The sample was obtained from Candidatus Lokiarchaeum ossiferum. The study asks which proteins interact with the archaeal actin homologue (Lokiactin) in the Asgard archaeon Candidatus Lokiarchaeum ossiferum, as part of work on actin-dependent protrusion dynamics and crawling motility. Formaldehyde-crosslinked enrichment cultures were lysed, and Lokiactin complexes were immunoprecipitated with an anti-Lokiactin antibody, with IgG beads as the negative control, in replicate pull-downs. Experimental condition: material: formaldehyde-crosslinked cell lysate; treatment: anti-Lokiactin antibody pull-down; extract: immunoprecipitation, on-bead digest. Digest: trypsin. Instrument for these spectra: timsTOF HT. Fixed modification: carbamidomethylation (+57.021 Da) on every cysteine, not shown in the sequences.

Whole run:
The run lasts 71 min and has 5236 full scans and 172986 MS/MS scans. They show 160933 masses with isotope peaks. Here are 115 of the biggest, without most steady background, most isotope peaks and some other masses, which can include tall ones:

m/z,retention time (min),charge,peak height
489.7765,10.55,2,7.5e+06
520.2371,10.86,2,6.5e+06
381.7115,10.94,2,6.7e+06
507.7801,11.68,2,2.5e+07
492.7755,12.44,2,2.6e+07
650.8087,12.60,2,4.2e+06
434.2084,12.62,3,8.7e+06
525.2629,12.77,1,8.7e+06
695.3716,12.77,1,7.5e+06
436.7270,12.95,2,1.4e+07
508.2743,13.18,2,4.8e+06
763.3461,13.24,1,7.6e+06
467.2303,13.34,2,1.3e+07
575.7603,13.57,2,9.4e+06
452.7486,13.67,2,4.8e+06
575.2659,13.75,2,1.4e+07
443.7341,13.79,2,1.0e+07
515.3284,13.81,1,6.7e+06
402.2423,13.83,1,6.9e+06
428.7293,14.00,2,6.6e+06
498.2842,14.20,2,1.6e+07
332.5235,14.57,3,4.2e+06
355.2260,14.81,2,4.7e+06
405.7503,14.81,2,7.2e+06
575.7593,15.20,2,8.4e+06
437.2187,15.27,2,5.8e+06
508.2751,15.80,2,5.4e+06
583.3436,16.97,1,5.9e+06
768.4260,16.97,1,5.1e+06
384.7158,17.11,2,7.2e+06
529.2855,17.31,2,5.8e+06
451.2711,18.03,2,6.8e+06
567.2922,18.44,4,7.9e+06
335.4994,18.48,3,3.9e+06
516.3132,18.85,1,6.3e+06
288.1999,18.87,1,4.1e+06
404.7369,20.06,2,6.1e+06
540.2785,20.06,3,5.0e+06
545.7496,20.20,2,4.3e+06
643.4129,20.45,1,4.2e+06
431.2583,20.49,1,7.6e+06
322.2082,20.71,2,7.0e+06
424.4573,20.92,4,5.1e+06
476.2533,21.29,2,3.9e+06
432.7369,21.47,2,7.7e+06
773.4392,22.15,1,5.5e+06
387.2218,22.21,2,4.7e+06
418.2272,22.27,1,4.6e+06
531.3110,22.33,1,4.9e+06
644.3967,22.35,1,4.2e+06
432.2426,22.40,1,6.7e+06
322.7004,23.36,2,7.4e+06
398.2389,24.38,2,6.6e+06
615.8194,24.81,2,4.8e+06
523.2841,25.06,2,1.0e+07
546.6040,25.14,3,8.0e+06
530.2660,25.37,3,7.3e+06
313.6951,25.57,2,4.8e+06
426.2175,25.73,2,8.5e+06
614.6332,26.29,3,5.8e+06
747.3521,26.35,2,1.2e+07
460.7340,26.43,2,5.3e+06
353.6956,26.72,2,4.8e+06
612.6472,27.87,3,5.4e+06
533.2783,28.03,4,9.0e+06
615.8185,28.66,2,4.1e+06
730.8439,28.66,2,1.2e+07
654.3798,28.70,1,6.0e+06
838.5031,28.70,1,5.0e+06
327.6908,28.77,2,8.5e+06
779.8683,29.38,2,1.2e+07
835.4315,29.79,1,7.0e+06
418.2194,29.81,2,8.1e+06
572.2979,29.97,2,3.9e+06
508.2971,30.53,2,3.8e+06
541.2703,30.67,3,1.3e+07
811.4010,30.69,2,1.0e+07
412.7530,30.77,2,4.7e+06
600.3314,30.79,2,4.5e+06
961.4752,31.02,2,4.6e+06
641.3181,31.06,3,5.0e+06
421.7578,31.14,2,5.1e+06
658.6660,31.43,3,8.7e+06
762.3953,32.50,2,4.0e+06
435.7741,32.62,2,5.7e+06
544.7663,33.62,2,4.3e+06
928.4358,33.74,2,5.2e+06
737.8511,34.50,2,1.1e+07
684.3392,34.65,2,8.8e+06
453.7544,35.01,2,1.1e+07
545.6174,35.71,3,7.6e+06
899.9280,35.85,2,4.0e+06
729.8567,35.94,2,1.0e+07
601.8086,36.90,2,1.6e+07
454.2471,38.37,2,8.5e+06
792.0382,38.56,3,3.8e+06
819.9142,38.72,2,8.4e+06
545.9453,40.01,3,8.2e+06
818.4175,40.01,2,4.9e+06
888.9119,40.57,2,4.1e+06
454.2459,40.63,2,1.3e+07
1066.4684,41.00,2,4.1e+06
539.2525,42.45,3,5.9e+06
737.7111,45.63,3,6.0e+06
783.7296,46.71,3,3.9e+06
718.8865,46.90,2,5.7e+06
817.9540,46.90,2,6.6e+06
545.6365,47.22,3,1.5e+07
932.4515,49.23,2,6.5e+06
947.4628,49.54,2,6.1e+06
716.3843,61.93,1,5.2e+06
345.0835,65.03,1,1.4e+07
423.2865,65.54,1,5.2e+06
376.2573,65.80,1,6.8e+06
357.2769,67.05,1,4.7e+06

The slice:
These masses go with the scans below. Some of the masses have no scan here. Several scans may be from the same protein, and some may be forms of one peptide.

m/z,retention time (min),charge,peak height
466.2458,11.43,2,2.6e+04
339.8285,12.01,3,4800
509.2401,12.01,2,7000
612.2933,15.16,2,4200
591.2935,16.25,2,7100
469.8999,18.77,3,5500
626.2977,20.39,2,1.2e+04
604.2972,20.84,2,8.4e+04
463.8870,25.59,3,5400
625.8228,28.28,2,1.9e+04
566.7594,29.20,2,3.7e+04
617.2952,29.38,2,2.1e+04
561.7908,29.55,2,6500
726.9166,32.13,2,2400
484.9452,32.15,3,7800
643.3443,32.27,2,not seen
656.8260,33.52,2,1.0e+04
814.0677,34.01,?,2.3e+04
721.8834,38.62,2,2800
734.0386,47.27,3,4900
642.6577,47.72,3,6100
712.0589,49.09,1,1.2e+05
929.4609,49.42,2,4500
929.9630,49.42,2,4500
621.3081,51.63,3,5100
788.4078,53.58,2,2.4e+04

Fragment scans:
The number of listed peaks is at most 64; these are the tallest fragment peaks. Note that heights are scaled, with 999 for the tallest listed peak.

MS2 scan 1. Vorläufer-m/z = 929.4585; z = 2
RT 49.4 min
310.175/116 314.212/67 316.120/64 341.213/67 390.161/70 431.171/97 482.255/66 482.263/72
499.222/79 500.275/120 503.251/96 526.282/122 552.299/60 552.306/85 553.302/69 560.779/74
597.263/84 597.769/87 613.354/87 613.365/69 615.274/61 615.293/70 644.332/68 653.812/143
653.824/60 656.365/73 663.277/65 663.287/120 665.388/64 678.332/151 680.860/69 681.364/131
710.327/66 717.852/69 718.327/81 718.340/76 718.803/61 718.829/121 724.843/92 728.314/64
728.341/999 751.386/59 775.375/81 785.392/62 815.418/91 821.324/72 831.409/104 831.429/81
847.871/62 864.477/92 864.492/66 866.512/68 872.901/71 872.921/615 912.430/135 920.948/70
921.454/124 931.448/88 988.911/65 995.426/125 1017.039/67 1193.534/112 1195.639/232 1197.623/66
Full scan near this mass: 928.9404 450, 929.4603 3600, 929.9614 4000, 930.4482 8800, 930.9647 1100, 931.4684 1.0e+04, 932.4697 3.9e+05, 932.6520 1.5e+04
Rank 1: IPYECPYAQAIEIYK (near certain, 99%)
Matched peaks:
mz,ion
310.175,y2
552.306,y4
665.388,y5
864.477,y7
1195.639,y10
678.332,y11^2
872.921,y14^2
503.251,b4
663.277,b5
1193.534,b10
920.948,precursor-NH3^2
921.454,precursor-NH3^2 iso1

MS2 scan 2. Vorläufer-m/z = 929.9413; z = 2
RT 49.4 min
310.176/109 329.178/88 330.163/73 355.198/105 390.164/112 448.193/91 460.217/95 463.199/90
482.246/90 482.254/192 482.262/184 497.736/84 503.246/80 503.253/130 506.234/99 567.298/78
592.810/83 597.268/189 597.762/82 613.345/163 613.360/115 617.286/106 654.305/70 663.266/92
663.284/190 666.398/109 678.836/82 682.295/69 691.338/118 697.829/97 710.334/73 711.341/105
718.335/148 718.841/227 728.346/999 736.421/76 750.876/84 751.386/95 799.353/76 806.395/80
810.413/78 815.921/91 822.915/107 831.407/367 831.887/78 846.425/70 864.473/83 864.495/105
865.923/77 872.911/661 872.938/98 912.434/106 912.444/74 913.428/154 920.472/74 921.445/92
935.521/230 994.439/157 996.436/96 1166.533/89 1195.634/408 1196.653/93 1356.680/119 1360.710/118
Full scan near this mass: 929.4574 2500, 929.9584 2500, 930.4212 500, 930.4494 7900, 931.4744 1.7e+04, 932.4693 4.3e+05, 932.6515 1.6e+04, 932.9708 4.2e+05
Rank 1: IPYECPYAQAIEIYK selected as M+1 (toss-up, 55%)
Matched peaks:
mz,ion
310.176,y2
736.421,y6
864.473,y7
935.521,y8
1195.634,y10
872.911,y14^2
503.253,b4
663.284,b5
994.439,b8
390.164,PYE internal
460.217,PYAQ internal

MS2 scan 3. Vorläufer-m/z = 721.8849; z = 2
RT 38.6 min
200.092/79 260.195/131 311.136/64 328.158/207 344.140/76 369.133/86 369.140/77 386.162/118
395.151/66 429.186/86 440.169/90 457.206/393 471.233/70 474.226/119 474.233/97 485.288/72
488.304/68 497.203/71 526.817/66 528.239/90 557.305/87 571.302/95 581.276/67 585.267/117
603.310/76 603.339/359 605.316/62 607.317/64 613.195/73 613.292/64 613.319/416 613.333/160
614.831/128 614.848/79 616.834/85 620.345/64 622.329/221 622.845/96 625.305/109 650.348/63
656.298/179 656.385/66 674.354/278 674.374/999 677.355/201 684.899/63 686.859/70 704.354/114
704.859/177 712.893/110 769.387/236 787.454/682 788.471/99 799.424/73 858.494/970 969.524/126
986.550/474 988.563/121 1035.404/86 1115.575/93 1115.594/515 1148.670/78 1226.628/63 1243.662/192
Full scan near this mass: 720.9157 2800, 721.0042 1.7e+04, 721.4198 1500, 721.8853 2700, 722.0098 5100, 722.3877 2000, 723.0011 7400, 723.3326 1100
Rank 1: AQQEQAIADEVLK (near certain, 99%)
Matched peaks:
mz,ion
260.195,y2
488.304,y4
603.339,y5
674.374,y6
787.454,y7
858.494,y8
986.550,y9
1115.594,y10
1243.662,y11
622.329,y11^2
328.158,b3
457.206,b4
585.267,b5
656.298,b6
769.387,b7
969.524,y9-NH3
1226.628,y11-NH3
613.319,y11-H2O^2
677.355,y12-H2O^2
311.136,b3-NH3

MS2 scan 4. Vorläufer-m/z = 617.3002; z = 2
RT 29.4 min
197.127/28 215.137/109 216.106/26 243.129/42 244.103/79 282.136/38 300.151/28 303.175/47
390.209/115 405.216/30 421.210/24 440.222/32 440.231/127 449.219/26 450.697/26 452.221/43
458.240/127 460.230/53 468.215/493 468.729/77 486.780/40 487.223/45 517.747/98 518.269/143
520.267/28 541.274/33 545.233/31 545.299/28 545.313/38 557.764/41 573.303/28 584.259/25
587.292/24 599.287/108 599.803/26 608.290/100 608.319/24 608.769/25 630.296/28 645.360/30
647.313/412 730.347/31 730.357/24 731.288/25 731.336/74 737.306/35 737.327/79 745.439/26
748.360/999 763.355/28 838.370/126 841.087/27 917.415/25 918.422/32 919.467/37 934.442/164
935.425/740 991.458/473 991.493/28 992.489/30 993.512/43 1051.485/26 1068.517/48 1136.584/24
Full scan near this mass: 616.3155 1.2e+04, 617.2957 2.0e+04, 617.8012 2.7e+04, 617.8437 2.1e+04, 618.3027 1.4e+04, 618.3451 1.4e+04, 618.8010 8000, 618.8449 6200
Rank 1: ELGWTEQSQR (near certain, 99%)
Matched peaks:
mz,ion
303.175,y2
390.209,y3
518.269,y4
647.313,y5
748.360,y6
934.442,y7
991.458,y8
243.129,b2
300.151,b3
587.292,b5
630.296,y5-NH3
730.347,y6-H2O
731.336,y6-NH3
917.415,y7-NH3
487.223,y8-H2O^2
468.215,b4-H2O
215.137,a2
608.290,precursor-H2O^2
458.240,LGWT internal
545.233,WTEQ internal

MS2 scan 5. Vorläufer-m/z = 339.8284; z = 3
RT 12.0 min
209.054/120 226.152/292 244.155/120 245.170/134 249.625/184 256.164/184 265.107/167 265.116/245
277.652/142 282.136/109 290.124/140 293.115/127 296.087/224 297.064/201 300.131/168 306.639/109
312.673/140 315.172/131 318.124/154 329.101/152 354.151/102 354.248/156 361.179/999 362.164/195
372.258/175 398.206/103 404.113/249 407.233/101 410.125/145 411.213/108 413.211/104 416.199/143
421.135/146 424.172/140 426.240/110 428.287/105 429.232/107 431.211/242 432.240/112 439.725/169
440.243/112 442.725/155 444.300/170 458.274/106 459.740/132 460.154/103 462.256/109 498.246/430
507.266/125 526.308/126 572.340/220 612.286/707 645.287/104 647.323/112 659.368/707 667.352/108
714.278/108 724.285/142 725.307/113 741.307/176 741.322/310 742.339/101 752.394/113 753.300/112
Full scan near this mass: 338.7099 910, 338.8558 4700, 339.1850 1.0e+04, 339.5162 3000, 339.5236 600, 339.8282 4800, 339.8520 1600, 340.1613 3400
Rank 1: LYENHADR (very likely, 90%)
Matched peaks:
mz,ion
361.179,y3
498.246,y4
249.625,y4^2
612.286,y5
741.322,y6
362.164,y6-H2O^2

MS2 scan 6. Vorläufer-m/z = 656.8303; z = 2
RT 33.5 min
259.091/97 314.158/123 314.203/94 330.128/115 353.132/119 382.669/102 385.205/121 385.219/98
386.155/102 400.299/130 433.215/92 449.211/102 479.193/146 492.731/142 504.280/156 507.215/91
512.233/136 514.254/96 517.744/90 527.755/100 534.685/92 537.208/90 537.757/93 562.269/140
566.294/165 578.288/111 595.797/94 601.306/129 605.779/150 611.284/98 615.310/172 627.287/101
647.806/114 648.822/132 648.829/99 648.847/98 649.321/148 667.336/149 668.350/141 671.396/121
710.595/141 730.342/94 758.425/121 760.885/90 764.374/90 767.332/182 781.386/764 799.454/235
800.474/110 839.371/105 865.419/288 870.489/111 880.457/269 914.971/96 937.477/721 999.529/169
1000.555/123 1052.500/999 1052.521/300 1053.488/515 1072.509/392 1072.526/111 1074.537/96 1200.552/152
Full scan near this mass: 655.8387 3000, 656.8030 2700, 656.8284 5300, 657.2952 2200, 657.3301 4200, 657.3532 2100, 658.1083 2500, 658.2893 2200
Rank 1: LFDGVNTYQQK (near certain, 99%)
Matched peaks:
mz,ion
566.294,y4
667.336,y5
781.386,y6
880.457,y7
937.477,y8
1052.500,y9
433.215,b4
385.219,y3-H2O
649.321,y5-H2O
517.744,y9-H2O^2
730.342,b7-NH3

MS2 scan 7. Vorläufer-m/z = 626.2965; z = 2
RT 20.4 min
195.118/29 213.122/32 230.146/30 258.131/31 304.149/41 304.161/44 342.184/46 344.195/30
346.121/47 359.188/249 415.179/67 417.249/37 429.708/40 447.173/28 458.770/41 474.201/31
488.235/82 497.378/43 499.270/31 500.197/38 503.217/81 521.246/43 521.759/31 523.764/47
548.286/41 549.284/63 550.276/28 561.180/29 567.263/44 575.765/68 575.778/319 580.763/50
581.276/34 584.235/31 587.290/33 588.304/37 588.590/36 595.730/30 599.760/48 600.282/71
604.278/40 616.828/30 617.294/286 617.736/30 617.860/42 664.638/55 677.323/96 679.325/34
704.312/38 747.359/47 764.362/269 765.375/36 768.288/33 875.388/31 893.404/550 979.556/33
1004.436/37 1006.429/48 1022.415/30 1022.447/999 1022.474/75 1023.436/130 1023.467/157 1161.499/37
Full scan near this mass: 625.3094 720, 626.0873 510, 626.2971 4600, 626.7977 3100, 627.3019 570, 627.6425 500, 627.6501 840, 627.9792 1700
Rank 1: TKEESEMLER (near certain, 99%)
Matched peaks:
mz,ion
304.161,y2
417.249,y3
548.286,y4
677.323,y5
764.362,y6
893.404,y7
1022.447,y8
575.778,y9^2
230.146,b2
359.188,b3
488.235,b4
704.312,b6
875.388,y7-H2O
1004.436,y8-H2O
503.217,y8-NH3^2
567.263,y9-NH3^2
213.122,b2-NH3
617.294,precursor-H2O^2

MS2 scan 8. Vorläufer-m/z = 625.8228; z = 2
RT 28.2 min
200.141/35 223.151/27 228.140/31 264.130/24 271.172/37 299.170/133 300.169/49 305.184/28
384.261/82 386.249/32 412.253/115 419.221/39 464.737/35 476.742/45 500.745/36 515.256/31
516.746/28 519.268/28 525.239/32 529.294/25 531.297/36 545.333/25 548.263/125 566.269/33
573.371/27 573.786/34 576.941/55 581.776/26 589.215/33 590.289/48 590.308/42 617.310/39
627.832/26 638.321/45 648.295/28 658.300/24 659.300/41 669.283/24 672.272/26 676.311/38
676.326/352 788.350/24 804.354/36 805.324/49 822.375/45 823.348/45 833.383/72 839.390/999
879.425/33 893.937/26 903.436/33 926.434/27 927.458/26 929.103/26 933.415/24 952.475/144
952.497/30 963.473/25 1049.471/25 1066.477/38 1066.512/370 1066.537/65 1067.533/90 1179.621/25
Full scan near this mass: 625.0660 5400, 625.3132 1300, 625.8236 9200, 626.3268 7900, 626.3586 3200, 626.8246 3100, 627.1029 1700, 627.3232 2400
Rank 1: AINIYQENASK (near certain, 99%)
Matched peaks:
mz,ion
305.184,y3
419.221,y4
548.263,y5
676.326,y6
839.390,y7
952.475,y8
476.742,y8^2
1066.512,y9
1179.621,y10
590.308,y10^2
299.170,b3
412.253,b4
659.300,y6-NH3
822.375,y7-NH3
1049.471,y9-NH3
525.239,y9-NH3^2
271.172,a3
384.261,a4
617.310,precursor-NH3^2

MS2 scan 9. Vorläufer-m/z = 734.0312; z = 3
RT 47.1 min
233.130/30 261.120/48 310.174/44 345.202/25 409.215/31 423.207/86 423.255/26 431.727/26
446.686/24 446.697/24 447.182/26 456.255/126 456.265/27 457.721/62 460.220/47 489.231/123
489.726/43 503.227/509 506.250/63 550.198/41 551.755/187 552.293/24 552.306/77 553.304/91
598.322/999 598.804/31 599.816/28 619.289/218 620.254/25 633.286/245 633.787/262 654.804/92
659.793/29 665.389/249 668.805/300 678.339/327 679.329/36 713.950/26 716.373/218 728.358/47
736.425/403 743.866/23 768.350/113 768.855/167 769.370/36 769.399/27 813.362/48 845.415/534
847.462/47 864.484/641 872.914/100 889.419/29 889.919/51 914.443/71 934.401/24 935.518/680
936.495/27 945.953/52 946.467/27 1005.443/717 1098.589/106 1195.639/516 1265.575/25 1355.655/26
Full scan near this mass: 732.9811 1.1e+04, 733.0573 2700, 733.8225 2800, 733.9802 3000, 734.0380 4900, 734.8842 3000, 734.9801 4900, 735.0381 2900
Against scan 1, this peptide measures about 342.17 Da heavier. The peaks in common include that scan's y2, y4, y5, y7, y10, y11^2 and y14^2. Shifted by that mass: scan 1's b4 to 845.415 (b7 here), b5 to 1005.443 (b8 here).
Rank 1: ADRIPYECPYAQAIEIYK (near certain, 99%)
Matched peaks:
mz,ion
310.174,y2
423.255,y3
552.306,y4
665.389,y5
736.425,y6
864.484,y7
935.518,y8
1098.589,y9
1195.639,y10
598.322,y10^2
1355.655,y11
678.339,y11^2
872.914,y14^2
456.255,b4
553.304,b5
716.373,b6
845.415,b7
423.207,b7^2
1005.443,b8
503.227,b8^2
551.755,b9^2
1265.575,b10
633.286,b10^2
668.805,b11^2
768.350,b13^2
889.419,b15^2
945.953,b16^2
847.462,y7-NH3
659.793,b11-H2O^2
728.358,precursor-NH3^3
460.220,PYAQ internal
550.198,PYEC internal
633.787,b10^2 iso1
768.855,b13^2 iso1
889.919,b15^2 iso1

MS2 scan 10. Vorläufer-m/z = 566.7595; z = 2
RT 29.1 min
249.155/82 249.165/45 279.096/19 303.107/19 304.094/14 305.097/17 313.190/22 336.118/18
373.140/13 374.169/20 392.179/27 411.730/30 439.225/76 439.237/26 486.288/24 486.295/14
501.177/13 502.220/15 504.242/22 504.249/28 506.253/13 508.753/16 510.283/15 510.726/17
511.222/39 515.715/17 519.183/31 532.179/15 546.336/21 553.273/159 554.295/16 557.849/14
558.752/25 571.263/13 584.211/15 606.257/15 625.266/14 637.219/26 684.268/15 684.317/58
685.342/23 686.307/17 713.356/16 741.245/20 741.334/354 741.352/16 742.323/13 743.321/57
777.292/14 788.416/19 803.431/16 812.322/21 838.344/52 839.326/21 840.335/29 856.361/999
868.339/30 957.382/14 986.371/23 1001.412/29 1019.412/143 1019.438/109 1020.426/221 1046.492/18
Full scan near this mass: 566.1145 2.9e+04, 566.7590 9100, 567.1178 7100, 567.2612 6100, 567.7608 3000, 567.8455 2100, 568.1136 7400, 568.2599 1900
Rank 1: LYDGMNTYR (near certain, 99%)
Matched peaks:
mz,ion
439.225,y3
553.273,y4
684.317,y5
741.334,y6
856.361,y7
1019.438,y8
392.179,b3
838.344,y7-H2O
839.326,y7-NH3
1001.412,y8-H2O
374.169,b3-H2O
249.155,a2
279.096,YD internal
304.094,DGM internal
336.118,YDG internal

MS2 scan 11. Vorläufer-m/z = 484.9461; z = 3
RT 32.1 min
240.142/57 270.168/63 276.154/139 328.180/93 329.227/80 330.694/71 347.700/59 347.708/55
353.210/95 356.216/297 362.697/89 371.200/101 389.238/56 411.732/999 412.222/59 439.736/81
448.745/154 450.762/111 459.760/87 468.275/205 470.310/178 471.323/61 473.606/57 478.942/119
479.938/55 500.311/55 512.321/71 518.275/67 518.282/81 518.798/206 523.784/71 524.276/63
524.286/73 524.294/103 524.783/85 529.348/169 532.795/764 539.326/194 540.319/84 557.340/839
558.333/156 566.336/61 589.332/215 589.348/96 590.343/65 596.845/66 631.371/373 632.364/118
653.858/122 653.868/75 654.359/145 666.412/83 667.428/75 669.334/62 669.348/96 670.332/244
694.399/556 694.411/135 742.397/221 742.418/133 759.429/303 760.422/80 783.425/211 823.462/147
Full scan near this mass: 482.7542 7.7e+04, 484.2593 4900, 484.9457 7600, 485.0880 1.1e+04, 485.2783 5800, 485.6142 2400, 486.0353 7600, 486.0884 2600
Rank 1: RSLLSHQLELEK (near certain, 99%)
Matched peaks:
mz,ion
276.154,y2
389.238,y3
518.282,y4
631.371,y5
759.429,y6
448.745,y7^2
470.310,b4
557.340,b5
694.399,b6
347.700,b6^2
411.732,b7^2
468.275,b8^2
532.795,b9^2
589.332,b10^2
653.858,b11^2
742.397,y6-NH3
439.736,y7-H2O^2
539.326,b5-H2O
540.319,b5-NH3
270.168,b5-H2O^2
459.760,b8-NH3^2
523.784,b9-H2O^2
524.286,b9-NH3^2
329.227,a3
529.348,a5
478.942,precursor-H2O^3
356.216,LEL internal
524.783,b9-NH3^2 iso1
654.359,b11^2 iso1

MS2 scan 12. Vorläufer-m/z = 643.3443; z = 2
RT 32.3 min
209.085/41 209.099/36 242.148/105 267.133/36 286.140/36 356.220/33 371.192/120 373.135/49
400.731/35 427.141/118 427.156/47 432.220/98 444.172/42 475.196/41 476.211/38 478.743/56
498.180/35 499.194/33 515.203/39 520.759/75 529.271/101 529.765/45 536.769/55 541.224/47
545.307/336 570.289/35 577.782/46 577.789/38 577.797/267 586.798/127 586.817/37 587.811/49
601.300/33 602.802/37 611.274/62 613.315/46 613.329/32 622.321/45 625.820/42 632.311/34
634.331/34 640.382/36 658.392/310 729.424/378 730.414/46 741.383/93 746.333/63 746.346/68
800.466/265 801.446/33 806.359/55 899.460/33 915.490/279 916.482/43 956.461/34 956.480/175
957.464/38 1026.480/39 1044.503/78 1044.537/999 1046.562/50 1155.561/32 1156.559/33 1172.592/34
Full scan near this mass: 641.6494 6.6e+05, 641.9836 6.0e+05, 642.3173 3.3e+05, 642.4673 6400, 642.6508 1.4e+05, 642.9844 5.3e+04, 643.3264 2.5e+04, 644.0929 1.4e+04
Rank 1: IQEDAALIEQR (near certain, 99%)
Matched peaks:
mz,ion
432.220,y3
545.307,y4
658.392,y5
729.424,y6
800.466,y7
400.731,y7^2
915.490,y8
1044.537,y9
1172.592,y10
586.798,y10^2
242.148,b2
371.192,b3
741.383,b7
640.382,y5-H2O
1155.561,y10-NH3
577.797,y10-H2O^2
611.274,b6-NH3
634.331,precursor-H2O^2
356.220,LIE internal
373.135,QED internal
444.172,QEDA internal
1156.559,y10-NH3 iso1

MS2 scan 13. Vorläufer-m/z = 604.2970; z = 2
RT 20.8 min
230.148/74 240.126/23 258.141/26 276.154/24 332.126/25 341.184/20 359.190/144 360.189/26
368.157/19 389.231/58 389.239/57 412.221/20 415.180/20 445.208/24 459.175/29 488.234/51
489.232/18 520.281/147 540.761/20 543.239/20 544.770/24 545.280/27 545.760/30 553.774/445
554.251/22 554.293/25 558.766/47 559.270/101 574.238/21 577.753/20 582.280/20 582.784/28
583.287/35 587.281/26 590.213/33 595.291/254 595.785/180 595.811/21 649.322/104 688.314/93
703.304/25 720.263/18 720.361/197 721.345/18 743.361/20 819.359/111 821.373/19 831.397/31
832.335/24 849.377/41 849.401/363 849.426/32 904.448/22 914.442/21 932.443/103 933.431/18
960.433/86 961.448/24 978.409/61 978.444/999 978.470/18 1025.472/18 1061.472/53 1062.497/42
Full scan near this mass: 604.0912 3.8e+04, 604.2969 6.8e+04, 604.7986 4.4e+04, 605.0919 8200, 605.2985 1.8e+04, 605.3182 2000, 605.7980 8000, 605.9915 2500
Rank 1: TKEEAEMLEK (near certain, 99%)
Matched peaks:
mz,ion
276.154,y2
389.239,y3
520.281,y4
649.322,y5
720.361,y6
849.401,y7
978.444,y8
553.774,y9^2
230.148,b2
359.190,b3
488.234,b4
559.270,b5
688.314,b6
819.359,b7
932.443,b8
1061.472,b9
258.141,y2-H2O
831.397,y7-H2O
960.433,y8-H2O
544.770,y9-H2O^2
341.184,b3-H2O
914.442,b8-H2O
904.448,a8
595.291,precursor-H2O^2
595.785,precursor-NH3^2
332.126,AEM internal
445.208,AEML internal
459.175,EEAE internal

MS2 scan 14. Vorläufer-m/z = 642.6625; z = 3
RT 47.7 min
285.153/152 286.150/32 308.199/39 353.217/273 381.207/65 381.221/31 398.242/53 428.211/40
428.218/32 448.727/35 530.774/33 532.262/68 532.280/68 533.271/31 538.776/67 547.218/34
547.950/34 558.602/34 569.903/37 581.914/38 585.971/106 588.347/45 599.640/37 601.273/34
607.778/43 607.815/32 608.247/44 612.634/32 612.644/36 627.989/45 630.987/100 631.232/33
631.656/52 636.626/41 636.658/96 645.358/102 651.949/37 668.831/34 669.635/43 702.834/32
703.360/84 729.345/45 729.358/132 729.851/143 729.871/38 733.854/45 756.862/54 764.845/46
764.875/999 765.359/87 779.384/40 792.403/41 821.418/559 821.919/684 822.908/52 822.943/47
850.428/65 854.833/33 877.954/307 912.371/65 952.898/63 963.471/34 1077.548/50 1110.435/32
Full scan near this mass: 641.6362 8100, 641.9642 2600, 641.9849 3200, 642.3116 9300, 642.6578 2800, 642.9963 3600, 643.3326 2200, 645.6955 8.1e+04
Rank 1: GNLLANEHNLFDQAIEK (near certain, 99%)
Matched peaks:
mz,ion
703.360,y6
850.428,y7
1077.548,y9
607.815,y10^2
729.358,y12^2
764.875,y13^2
821.418,y14^2
547.950,y14^3
877.954,y15^2
285.153,b3
398.242,b4
963.471,b9
538.776,b10^2
733.854,b13^2
530.774,y9-NH3^2
381.207,b4-NH3
636.658,precursor-H2O^3
428.211,LANE internal
821.919,y14^2 iso1

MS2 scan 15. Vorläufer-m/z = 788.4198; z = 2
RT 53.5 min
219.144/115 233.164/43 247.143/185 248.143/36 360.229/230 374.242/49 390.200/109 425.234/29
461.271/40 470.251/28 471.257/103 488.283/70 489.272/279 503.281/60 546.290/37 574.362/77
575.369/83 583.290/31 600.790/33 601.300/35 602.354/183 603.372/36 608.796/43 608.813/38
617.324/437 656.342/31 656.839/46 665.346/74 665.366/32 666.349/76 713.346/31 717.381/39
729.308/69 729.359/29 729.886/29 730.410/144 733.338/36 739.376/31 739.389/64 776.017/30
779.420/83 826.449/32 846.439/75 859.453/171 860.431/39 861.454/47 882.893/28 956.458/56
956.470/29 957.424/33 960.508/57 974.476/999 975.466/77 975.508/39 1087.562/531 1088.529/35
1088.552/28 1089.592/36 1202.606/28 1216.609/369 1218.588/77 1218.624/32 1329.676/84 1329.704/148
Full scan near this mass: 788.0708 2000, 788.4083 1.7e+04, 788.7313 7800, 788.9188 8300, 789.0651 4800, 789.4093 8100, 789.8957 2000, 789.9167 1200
Rank 1: VFLEIDEIENQVK (near certain, 99%)
Matched peaks:
mz,ion
374.242,y3
488.283,y4
617.324,y5
730.410,y6
859.453,y7
974.476,y8
1087.562,y9
1216.609,y10
608.813,y10^2
1329.676,y11
665.346,y11^2
247.143,b2
360.229,b3
489.272,b4
602.354,b5
717.381,b6
1088.552,b9
1202.606,b10
956.470,y8-H2O
656.342,y11-H2O^2
656.839,y11-NH3^2
729.886,y12-H2O^2
471.257,b4-H2O
574.362,a5
779.420,precursor-H2O^2
390.200,FLE internal

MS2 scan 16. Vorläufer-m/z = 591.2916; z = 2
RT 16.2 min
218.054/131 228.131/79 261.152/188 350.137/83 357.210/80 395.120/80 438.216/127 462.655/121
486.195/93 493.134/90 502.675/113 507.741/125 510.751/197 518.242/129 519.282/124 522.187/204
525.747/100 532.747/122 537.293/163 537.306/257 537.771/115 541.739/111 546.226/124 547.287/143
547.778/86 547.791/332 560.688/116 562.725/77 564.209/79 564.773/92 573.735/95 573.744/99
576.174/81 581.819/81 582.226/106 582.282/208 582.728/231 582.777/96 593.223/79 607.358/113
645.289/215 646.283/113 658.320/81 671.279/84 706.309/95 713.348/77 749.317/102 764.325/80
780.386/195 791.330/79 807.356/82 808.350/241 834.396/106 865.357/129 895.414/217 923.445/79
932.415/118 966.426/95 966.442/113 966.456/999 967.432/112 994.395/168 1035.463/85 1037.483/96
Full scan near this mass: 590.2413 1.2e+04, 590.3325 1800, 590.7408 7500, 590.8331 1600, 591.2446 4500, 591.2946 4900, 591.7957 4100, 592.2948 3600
Rank 1: SKADQDYINK (near certain, 99%)
Matched peaks:
mz,ion
261.152,y2
537.306,y4
780.386,y6
895.414,y7
966.456,y8
547.778,y9^2
645.289,b6
808.350,b7
1035.463,b9
518.242,b9^2
357.210,y3-NH3
791.330,b7-NH3
582.282,precursor-H2O^2
582.777,precursor-NH3^2
522.187,DQDY internal

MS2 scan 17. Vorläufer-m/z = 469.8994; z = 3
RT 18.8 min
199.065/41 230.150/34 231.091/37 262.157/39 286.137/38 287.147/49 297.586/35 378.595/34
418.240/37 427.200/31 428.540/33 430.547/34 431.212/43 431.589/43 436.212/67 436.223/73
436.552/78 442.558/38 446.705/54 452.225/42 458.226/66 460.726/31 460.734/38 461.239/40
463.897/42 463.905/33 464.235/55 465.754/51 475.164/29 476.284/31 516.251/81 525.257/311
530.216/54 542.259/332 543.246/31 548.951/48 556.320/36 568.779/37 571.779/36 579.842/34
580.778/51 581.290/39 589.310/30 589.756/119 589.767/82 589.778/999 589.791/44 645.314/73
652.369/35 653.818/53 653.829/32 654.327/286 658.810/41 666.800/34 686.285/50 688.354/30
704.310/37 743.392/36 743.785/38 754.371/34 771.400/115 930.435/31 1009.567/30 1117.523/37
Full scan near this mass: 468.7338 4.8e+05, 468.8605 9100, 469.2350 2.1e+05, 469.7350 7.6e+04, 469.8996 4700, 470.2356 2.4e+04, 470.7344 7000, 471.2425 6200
Compared with scan 7, this peptide measures about 156.10 Da heavier. Shared peaks include scan 7's b2 and b6. Moved by the same mass, divided by the ion's charge: scan 7's y9^2 to 653.829 (y10^2 here).
Rank 1: TKEESEMLERR (near certain, 99%)
Matched peaks:
mz,ion
460.734,y7^2
525.257,y8^2
589.778,y9^2
653.829,y10^2
436.223,y10^3
230.150,b2
704.310,b6
556.320,y4-NH3
452.225,y7-NH3^2
516.251,y8-H2O^2
580.778,y9-H2O^2
645.314,y10-NH3^2
463.897,precursor-H2O^3
475.164,EESE internal
461.239,y7^2 iso1
464.235,precursor-H2O^3 iso1

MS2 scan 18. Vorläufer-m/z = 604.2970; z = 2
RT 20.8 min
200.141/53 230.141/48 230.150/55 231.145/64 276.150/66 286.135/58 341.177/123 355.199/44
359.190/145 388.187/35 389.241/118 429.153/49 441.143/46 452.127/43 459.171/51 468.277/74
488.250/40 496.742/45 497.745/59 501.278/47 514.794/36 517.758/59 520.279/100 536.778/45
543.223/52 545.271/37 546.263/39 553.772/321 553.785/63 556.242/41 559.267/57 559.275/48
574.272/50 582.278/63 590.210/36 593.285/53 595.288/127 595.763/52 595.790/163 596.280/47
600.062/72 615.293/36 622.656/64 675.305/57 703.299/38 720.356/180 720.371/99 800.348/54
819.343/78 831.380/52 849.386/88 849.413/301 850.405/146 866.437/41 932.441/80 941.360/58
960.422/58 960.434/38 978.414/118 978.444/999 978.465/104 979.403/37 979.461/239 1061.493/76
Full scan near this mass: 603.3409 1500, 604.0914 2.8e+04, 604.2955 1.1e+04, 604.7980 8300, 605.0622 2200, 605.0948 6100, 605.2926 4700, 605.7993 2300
The same precursor as scan 13 and at about the same time. Shared peaks include that scan's b8, b9, y3, y4, y6, y7, y8 and y9^2.
Rank 1: TKEEAEMLEK (near certain, 99%)
Matched peaks:
mz,ion
389.241,y3
520.279,y4
720.356,y6
849.413,y7
978.444,y8
553.772,y9^2
230.150,b2
359.190,b3
559.275,b5
819.343,b7
932.441,b8
1061.493,b9
831.380,y7-H2O
960.434,y8-H2O
341.177,b3-H2O
595.288,precursor-H2O^2
595.790,precursor-NH3^2
459.171,EEAE internal

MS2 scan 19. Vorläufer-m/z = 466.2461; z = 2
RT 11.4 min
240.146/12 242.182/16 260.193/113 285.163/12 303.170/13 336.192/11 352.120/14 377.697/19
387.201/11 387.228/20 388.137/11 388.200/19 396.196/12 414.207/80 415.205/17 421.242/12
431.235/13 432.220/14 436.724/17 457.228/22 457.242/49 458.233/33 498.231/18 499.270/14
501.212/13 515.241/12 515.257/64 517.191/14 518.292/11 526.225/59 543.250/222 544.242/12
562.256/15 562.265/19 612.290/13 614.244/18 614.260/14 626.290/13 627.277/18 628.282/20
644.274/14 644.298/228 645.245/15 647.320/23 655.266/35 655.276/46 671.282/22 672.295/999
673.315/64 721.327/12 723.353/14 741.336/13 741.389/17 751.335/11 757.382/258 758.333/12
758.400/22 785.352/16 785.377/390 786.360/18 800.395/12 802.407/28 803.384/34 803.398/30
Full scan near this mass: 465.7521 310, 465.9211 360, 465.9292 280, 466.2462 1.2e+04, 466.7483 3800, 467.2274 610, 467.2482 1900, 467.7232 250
Rank 1: RQEEELK (near certain, 99%)
Matched peaks:
mz,ion
260.193,y2
518.292,y4
647.320,y5
388.200,y6^2
285.163,b2
414.207,b3
543.250,b4
672.295,b5
785.377,b6
757.382,y6-H2O
396.196,b3-H2O
526.225,b4-NH3
655.266,b5-NH3
515.257,a4
644.298,a5
457.242,precursor-H2O^2
388.137,EEE internal

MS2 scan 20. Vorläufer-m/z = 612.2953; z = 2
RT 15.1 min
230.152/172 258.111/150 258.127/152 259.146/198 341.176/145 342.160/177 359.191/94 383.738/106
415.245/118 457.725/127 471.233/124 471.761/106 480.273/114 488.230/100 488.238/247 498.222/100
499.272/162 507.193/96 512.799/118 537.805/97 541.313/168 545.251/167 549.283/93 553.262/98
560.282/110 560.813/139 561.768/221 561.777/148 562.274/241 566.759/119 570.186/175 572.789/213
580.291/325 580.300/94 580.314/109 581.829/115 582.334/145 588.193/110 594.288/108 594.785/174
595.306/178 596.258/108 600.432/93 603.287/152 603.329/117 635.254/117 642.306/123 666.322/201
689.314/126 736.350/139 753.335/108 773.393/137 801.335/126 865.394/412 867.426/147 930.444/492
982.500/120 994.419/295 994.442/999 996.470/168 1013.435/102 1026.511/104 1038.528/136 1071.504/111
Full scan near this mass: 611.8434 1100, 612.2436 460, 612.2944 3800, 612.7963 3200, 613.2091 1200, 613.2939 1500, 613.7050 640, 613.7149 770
Compared with scan 13, the neutral mass is about 16.00 Da heavier. The peaks in common include that scan's b2, b3 and b4. Moved by the same mass, divided by the ion's charge: that scan's y6 to 736.350, y7 to 865.394, y8 to 994.442, y9^2 to 561.768.
Rank 1: TKEEAEM(ox)LEK (very likely, 90%)
Matched peaks:
mz,ion
736.350,y6
865.394,y7
994.442,y8
561.768,y9^2
230.152,b2
359.191,b3
488.238,b4
930.444,y8-CH4SO
553.262,y9-NH3^2
341.176,b3-H2O
342.160,b3-NH3
580.291,precursor-CH4SO^2
603.287,precursor-H2O^2
562.274,y9^2 iso1

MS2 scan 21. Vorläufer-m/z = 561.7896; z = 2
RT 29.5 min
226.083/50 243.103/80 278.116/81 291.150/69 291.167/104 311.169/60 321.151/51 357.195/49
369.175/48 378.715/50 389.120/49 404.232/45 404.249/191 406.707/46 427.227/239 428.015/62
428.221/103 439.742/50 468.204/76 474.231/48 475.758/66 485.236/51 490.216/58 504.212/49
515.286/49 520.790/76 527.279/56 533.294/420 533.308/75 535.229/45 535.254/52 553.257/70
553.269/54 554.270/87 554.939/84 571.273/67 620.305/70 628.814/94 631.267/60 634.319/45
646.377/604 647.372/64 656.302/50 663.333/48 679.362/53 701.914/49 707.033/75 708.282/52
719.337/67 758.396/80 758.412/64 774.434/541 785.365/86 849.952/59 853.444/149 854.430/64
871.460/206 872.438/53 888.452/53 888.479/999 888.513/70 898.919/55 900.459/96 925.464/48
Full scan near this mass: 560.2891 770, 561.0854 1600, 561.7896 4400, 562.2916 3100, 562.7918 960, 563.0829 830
Rank 1: AYNQLEIGSK (near certain, 99%)
Matched peaks:
mz,ion
291.167,y3
404.249,y4
533.294,y5
646.377,y6
774.434,y7
888.479,y8
719.337,b6
515.286,y5-H2O
378.715,y7-H2O^2
871.460,y8-NH3
321.151,a3
278.116,YN internal
485.236,NQLE internal

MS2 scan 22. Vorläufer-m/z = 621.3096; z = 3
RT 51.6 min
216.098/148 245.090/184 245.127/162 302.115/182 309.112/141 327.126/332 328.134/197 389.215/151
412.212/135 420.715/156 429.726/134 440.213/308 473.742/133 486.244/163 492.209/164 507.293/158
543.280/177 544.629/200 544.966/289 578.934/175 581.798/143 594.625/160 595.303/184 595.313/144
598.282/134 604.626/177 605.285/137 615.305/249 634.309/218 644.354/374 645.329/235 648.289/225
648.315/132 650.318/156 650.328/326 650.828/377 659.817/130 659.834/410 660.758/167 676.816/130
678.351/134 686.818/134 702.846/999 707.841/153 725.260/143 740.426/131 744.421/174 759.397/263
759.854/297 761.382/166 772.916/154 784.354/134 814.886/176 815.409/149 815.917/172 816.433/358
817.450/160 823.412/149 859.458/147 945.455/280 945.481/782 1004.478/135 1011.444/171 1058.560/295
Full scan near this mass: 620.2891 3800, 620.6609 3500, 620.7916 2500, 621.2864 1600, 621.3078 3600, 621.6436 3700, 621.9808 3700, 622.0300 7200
Rank 1: ESQISQMISDVHFNVK (near certain, 99%)
Matched peaks:
mz,ion
507.293,y4
644.354,y5
429.726,y7^2
945.481,y8
1058.560,y9
595.303,y10^2
702.846,y12^2
759.397,y13^2
823.412,y14^2
1004.478,b9
420.715,y7-H2O^2
650.328,y11-H2O^2
650.828,y11-NH3^2
327.126,b3-H2O
440.213,b4-H2O
615.305,precursor-H2O^3

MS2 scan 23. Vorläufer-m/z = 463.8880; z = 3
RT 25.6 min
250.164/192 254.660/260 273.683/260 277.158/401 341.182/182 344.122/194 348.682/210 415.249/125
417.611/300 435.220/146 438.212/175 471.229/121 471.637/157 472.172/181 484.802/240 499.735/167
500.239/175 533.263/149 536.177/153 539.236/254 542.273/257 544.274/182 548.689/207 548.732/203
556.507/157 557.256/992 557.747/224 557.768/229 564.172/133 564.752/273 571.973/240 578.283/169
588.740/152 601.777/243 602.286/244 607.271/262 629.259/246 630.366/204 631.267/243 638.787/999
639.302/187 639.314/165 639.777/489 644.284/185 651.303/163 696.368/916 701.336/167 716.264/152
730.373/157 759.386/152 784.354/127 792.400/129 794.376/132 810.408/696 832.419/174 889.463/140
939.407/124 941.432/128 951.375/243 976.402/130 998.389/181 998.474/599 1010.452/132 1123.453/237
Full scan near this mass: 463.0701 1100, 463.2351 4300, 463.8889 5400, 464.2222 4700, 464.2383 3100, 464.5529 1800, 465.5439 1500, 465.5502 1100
Relative to scan 10, the neutral mass is about 257.14 Da heavier. Moved by the same mass: that scan's y3 to 696.368 (y5 here), y4 to 810.408 (y6 here), y6 to 998.474 (y8 here).
Rank 1: LYDGMNTYREK (near certain, 99%)
Matched peaks:
mz,ion
696.368,y5
348.682,y5^2
810.408,y6
941.432,y7
471.229,y7^2
998.474,y8
499.735,y8^2
557.256,y9^2
638.787,y10^2
277.158,b2
557.747,b9^2
578.283,y4-NH3
792.400,y6-H2O
548.732,y9-NH3^2
500.239,y8^2 iso1

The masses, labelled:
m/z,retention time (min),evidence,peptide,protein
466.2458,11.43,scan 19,RQEEELK,Tetratricopeptide repeat protein (A0ABY6HYW2)
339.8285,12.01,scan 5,LYENHADR,Tetratricopeptide repeat protein (A0ABY6HYW2)
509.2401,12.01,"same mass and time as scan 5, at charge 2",LYENHADR,Tetratricopeptide repeat protein (A0ABY6HYW2)
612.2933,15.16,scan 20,TKEEAEM(ox)LEK,Tetratricopeptide repeat protein (A0ABY6HYW2)
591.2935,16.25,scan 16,SKADQDYINK,Tetratricopeptide repeat protein (A0ABY6HYW2)
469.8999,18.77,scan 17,TKEESEMLERR,Tetratricopeptide repeat protein (A0ABY6HYW2)
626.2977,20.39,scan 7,TKEESEMLER,Tetratricopeptide repeat protein (A0ABY6HYW2)
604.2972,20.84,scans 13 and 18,TKEEAEMLEK,Tetratricopeptide repeat protein (A0ABY6HYW2)
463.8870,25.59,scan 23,LYDGMNTYREK,Tetratricopeptide repeat protein (A0ABY6HYW2)
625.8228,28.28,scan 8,AINIYQENASK,Tetratricopeptide repeat protein (A0ABY6HYW2)
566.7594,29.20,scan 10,LYDGMNTYR,Tetratricopeptide repeat protein (A0ABY6HYW2)
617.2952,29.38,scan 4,ELGWTEQSQR,Tetratricopeptide repeat protein (A0ABY6HYW2)
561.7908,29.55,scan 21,AYNQLEIGSK,Tetratricopeptide repeat protein (A0ABY6HYW2)
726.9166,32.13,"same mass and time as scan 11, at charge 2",RSLLSHQLELEK,Tetratricopeptide repeat protein (A0ABY6HYW2)
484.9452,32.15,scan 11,RSLLSHQLELEK,Tetratricopeptide repeat protein (A0ABY6HYW2)
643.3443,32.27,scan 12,IQEDAALIEQR,Tetratricopeptide repeat protein (A0ABY6HYW2)
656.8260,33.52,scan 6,LFDGVNTYQQK,Tetratricopeptide repeat protein (A0ABY6HYW2)
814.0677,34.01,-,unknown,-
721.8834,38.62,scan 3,AQQEQAIADEVLK,Tetratricopeptide repeat protein (A0ABY6HYW2)
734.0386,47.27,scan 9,ADRIPYECPYAQAIEIYK,Tetratricopeptide repeat protein (A0ABY6HYW2)
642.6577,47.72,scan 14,GNLLANEHNLFDQAIEK,Tetratricopeptide repeat protein (A0ABY6HYW2)
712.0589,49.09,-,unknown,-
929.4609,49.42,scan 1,IPYECPYAQAIEIYK,Tetratricopeptide repeat protein (A0ABY6HYW2)
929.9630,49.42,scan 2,IPYECPYAQAIEIYK selected as M+1 (uncertain),"Tetratricopeptide repeat protein (A0ABY6HYW2), if the peptide is right"
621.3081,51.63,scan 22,ESQISQMISDVHFNVK,Tetratricopeptide repeat protein (A0ABY6HYW2)
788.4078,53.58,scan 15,VFLEIDEIENQVK,Tetratricopeptide repeat protein (A0ABY6HYW2)

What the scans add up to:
- Scans 1, 3, 4, 5, 6, 7, 8, 9, 10, 11, 12, 13, 14, 15, 16, 17, 18, 19, 20, 21, 22 and 23: 20 peptides of Tetratricopeptide repeat protein (NEF87_004034, A0ABY6HYW2). These scans cover residues 47-62, 124-133, 324-333, 353-372, 388-405, 413-433, 451-460, 1018-1025, 1223-1234, 1467-1477, 1513-1525, 1543-1553, 1566-1576, 1594-1604 and 1647-1663 of its 2274 residues. Scan 2 may belong here too.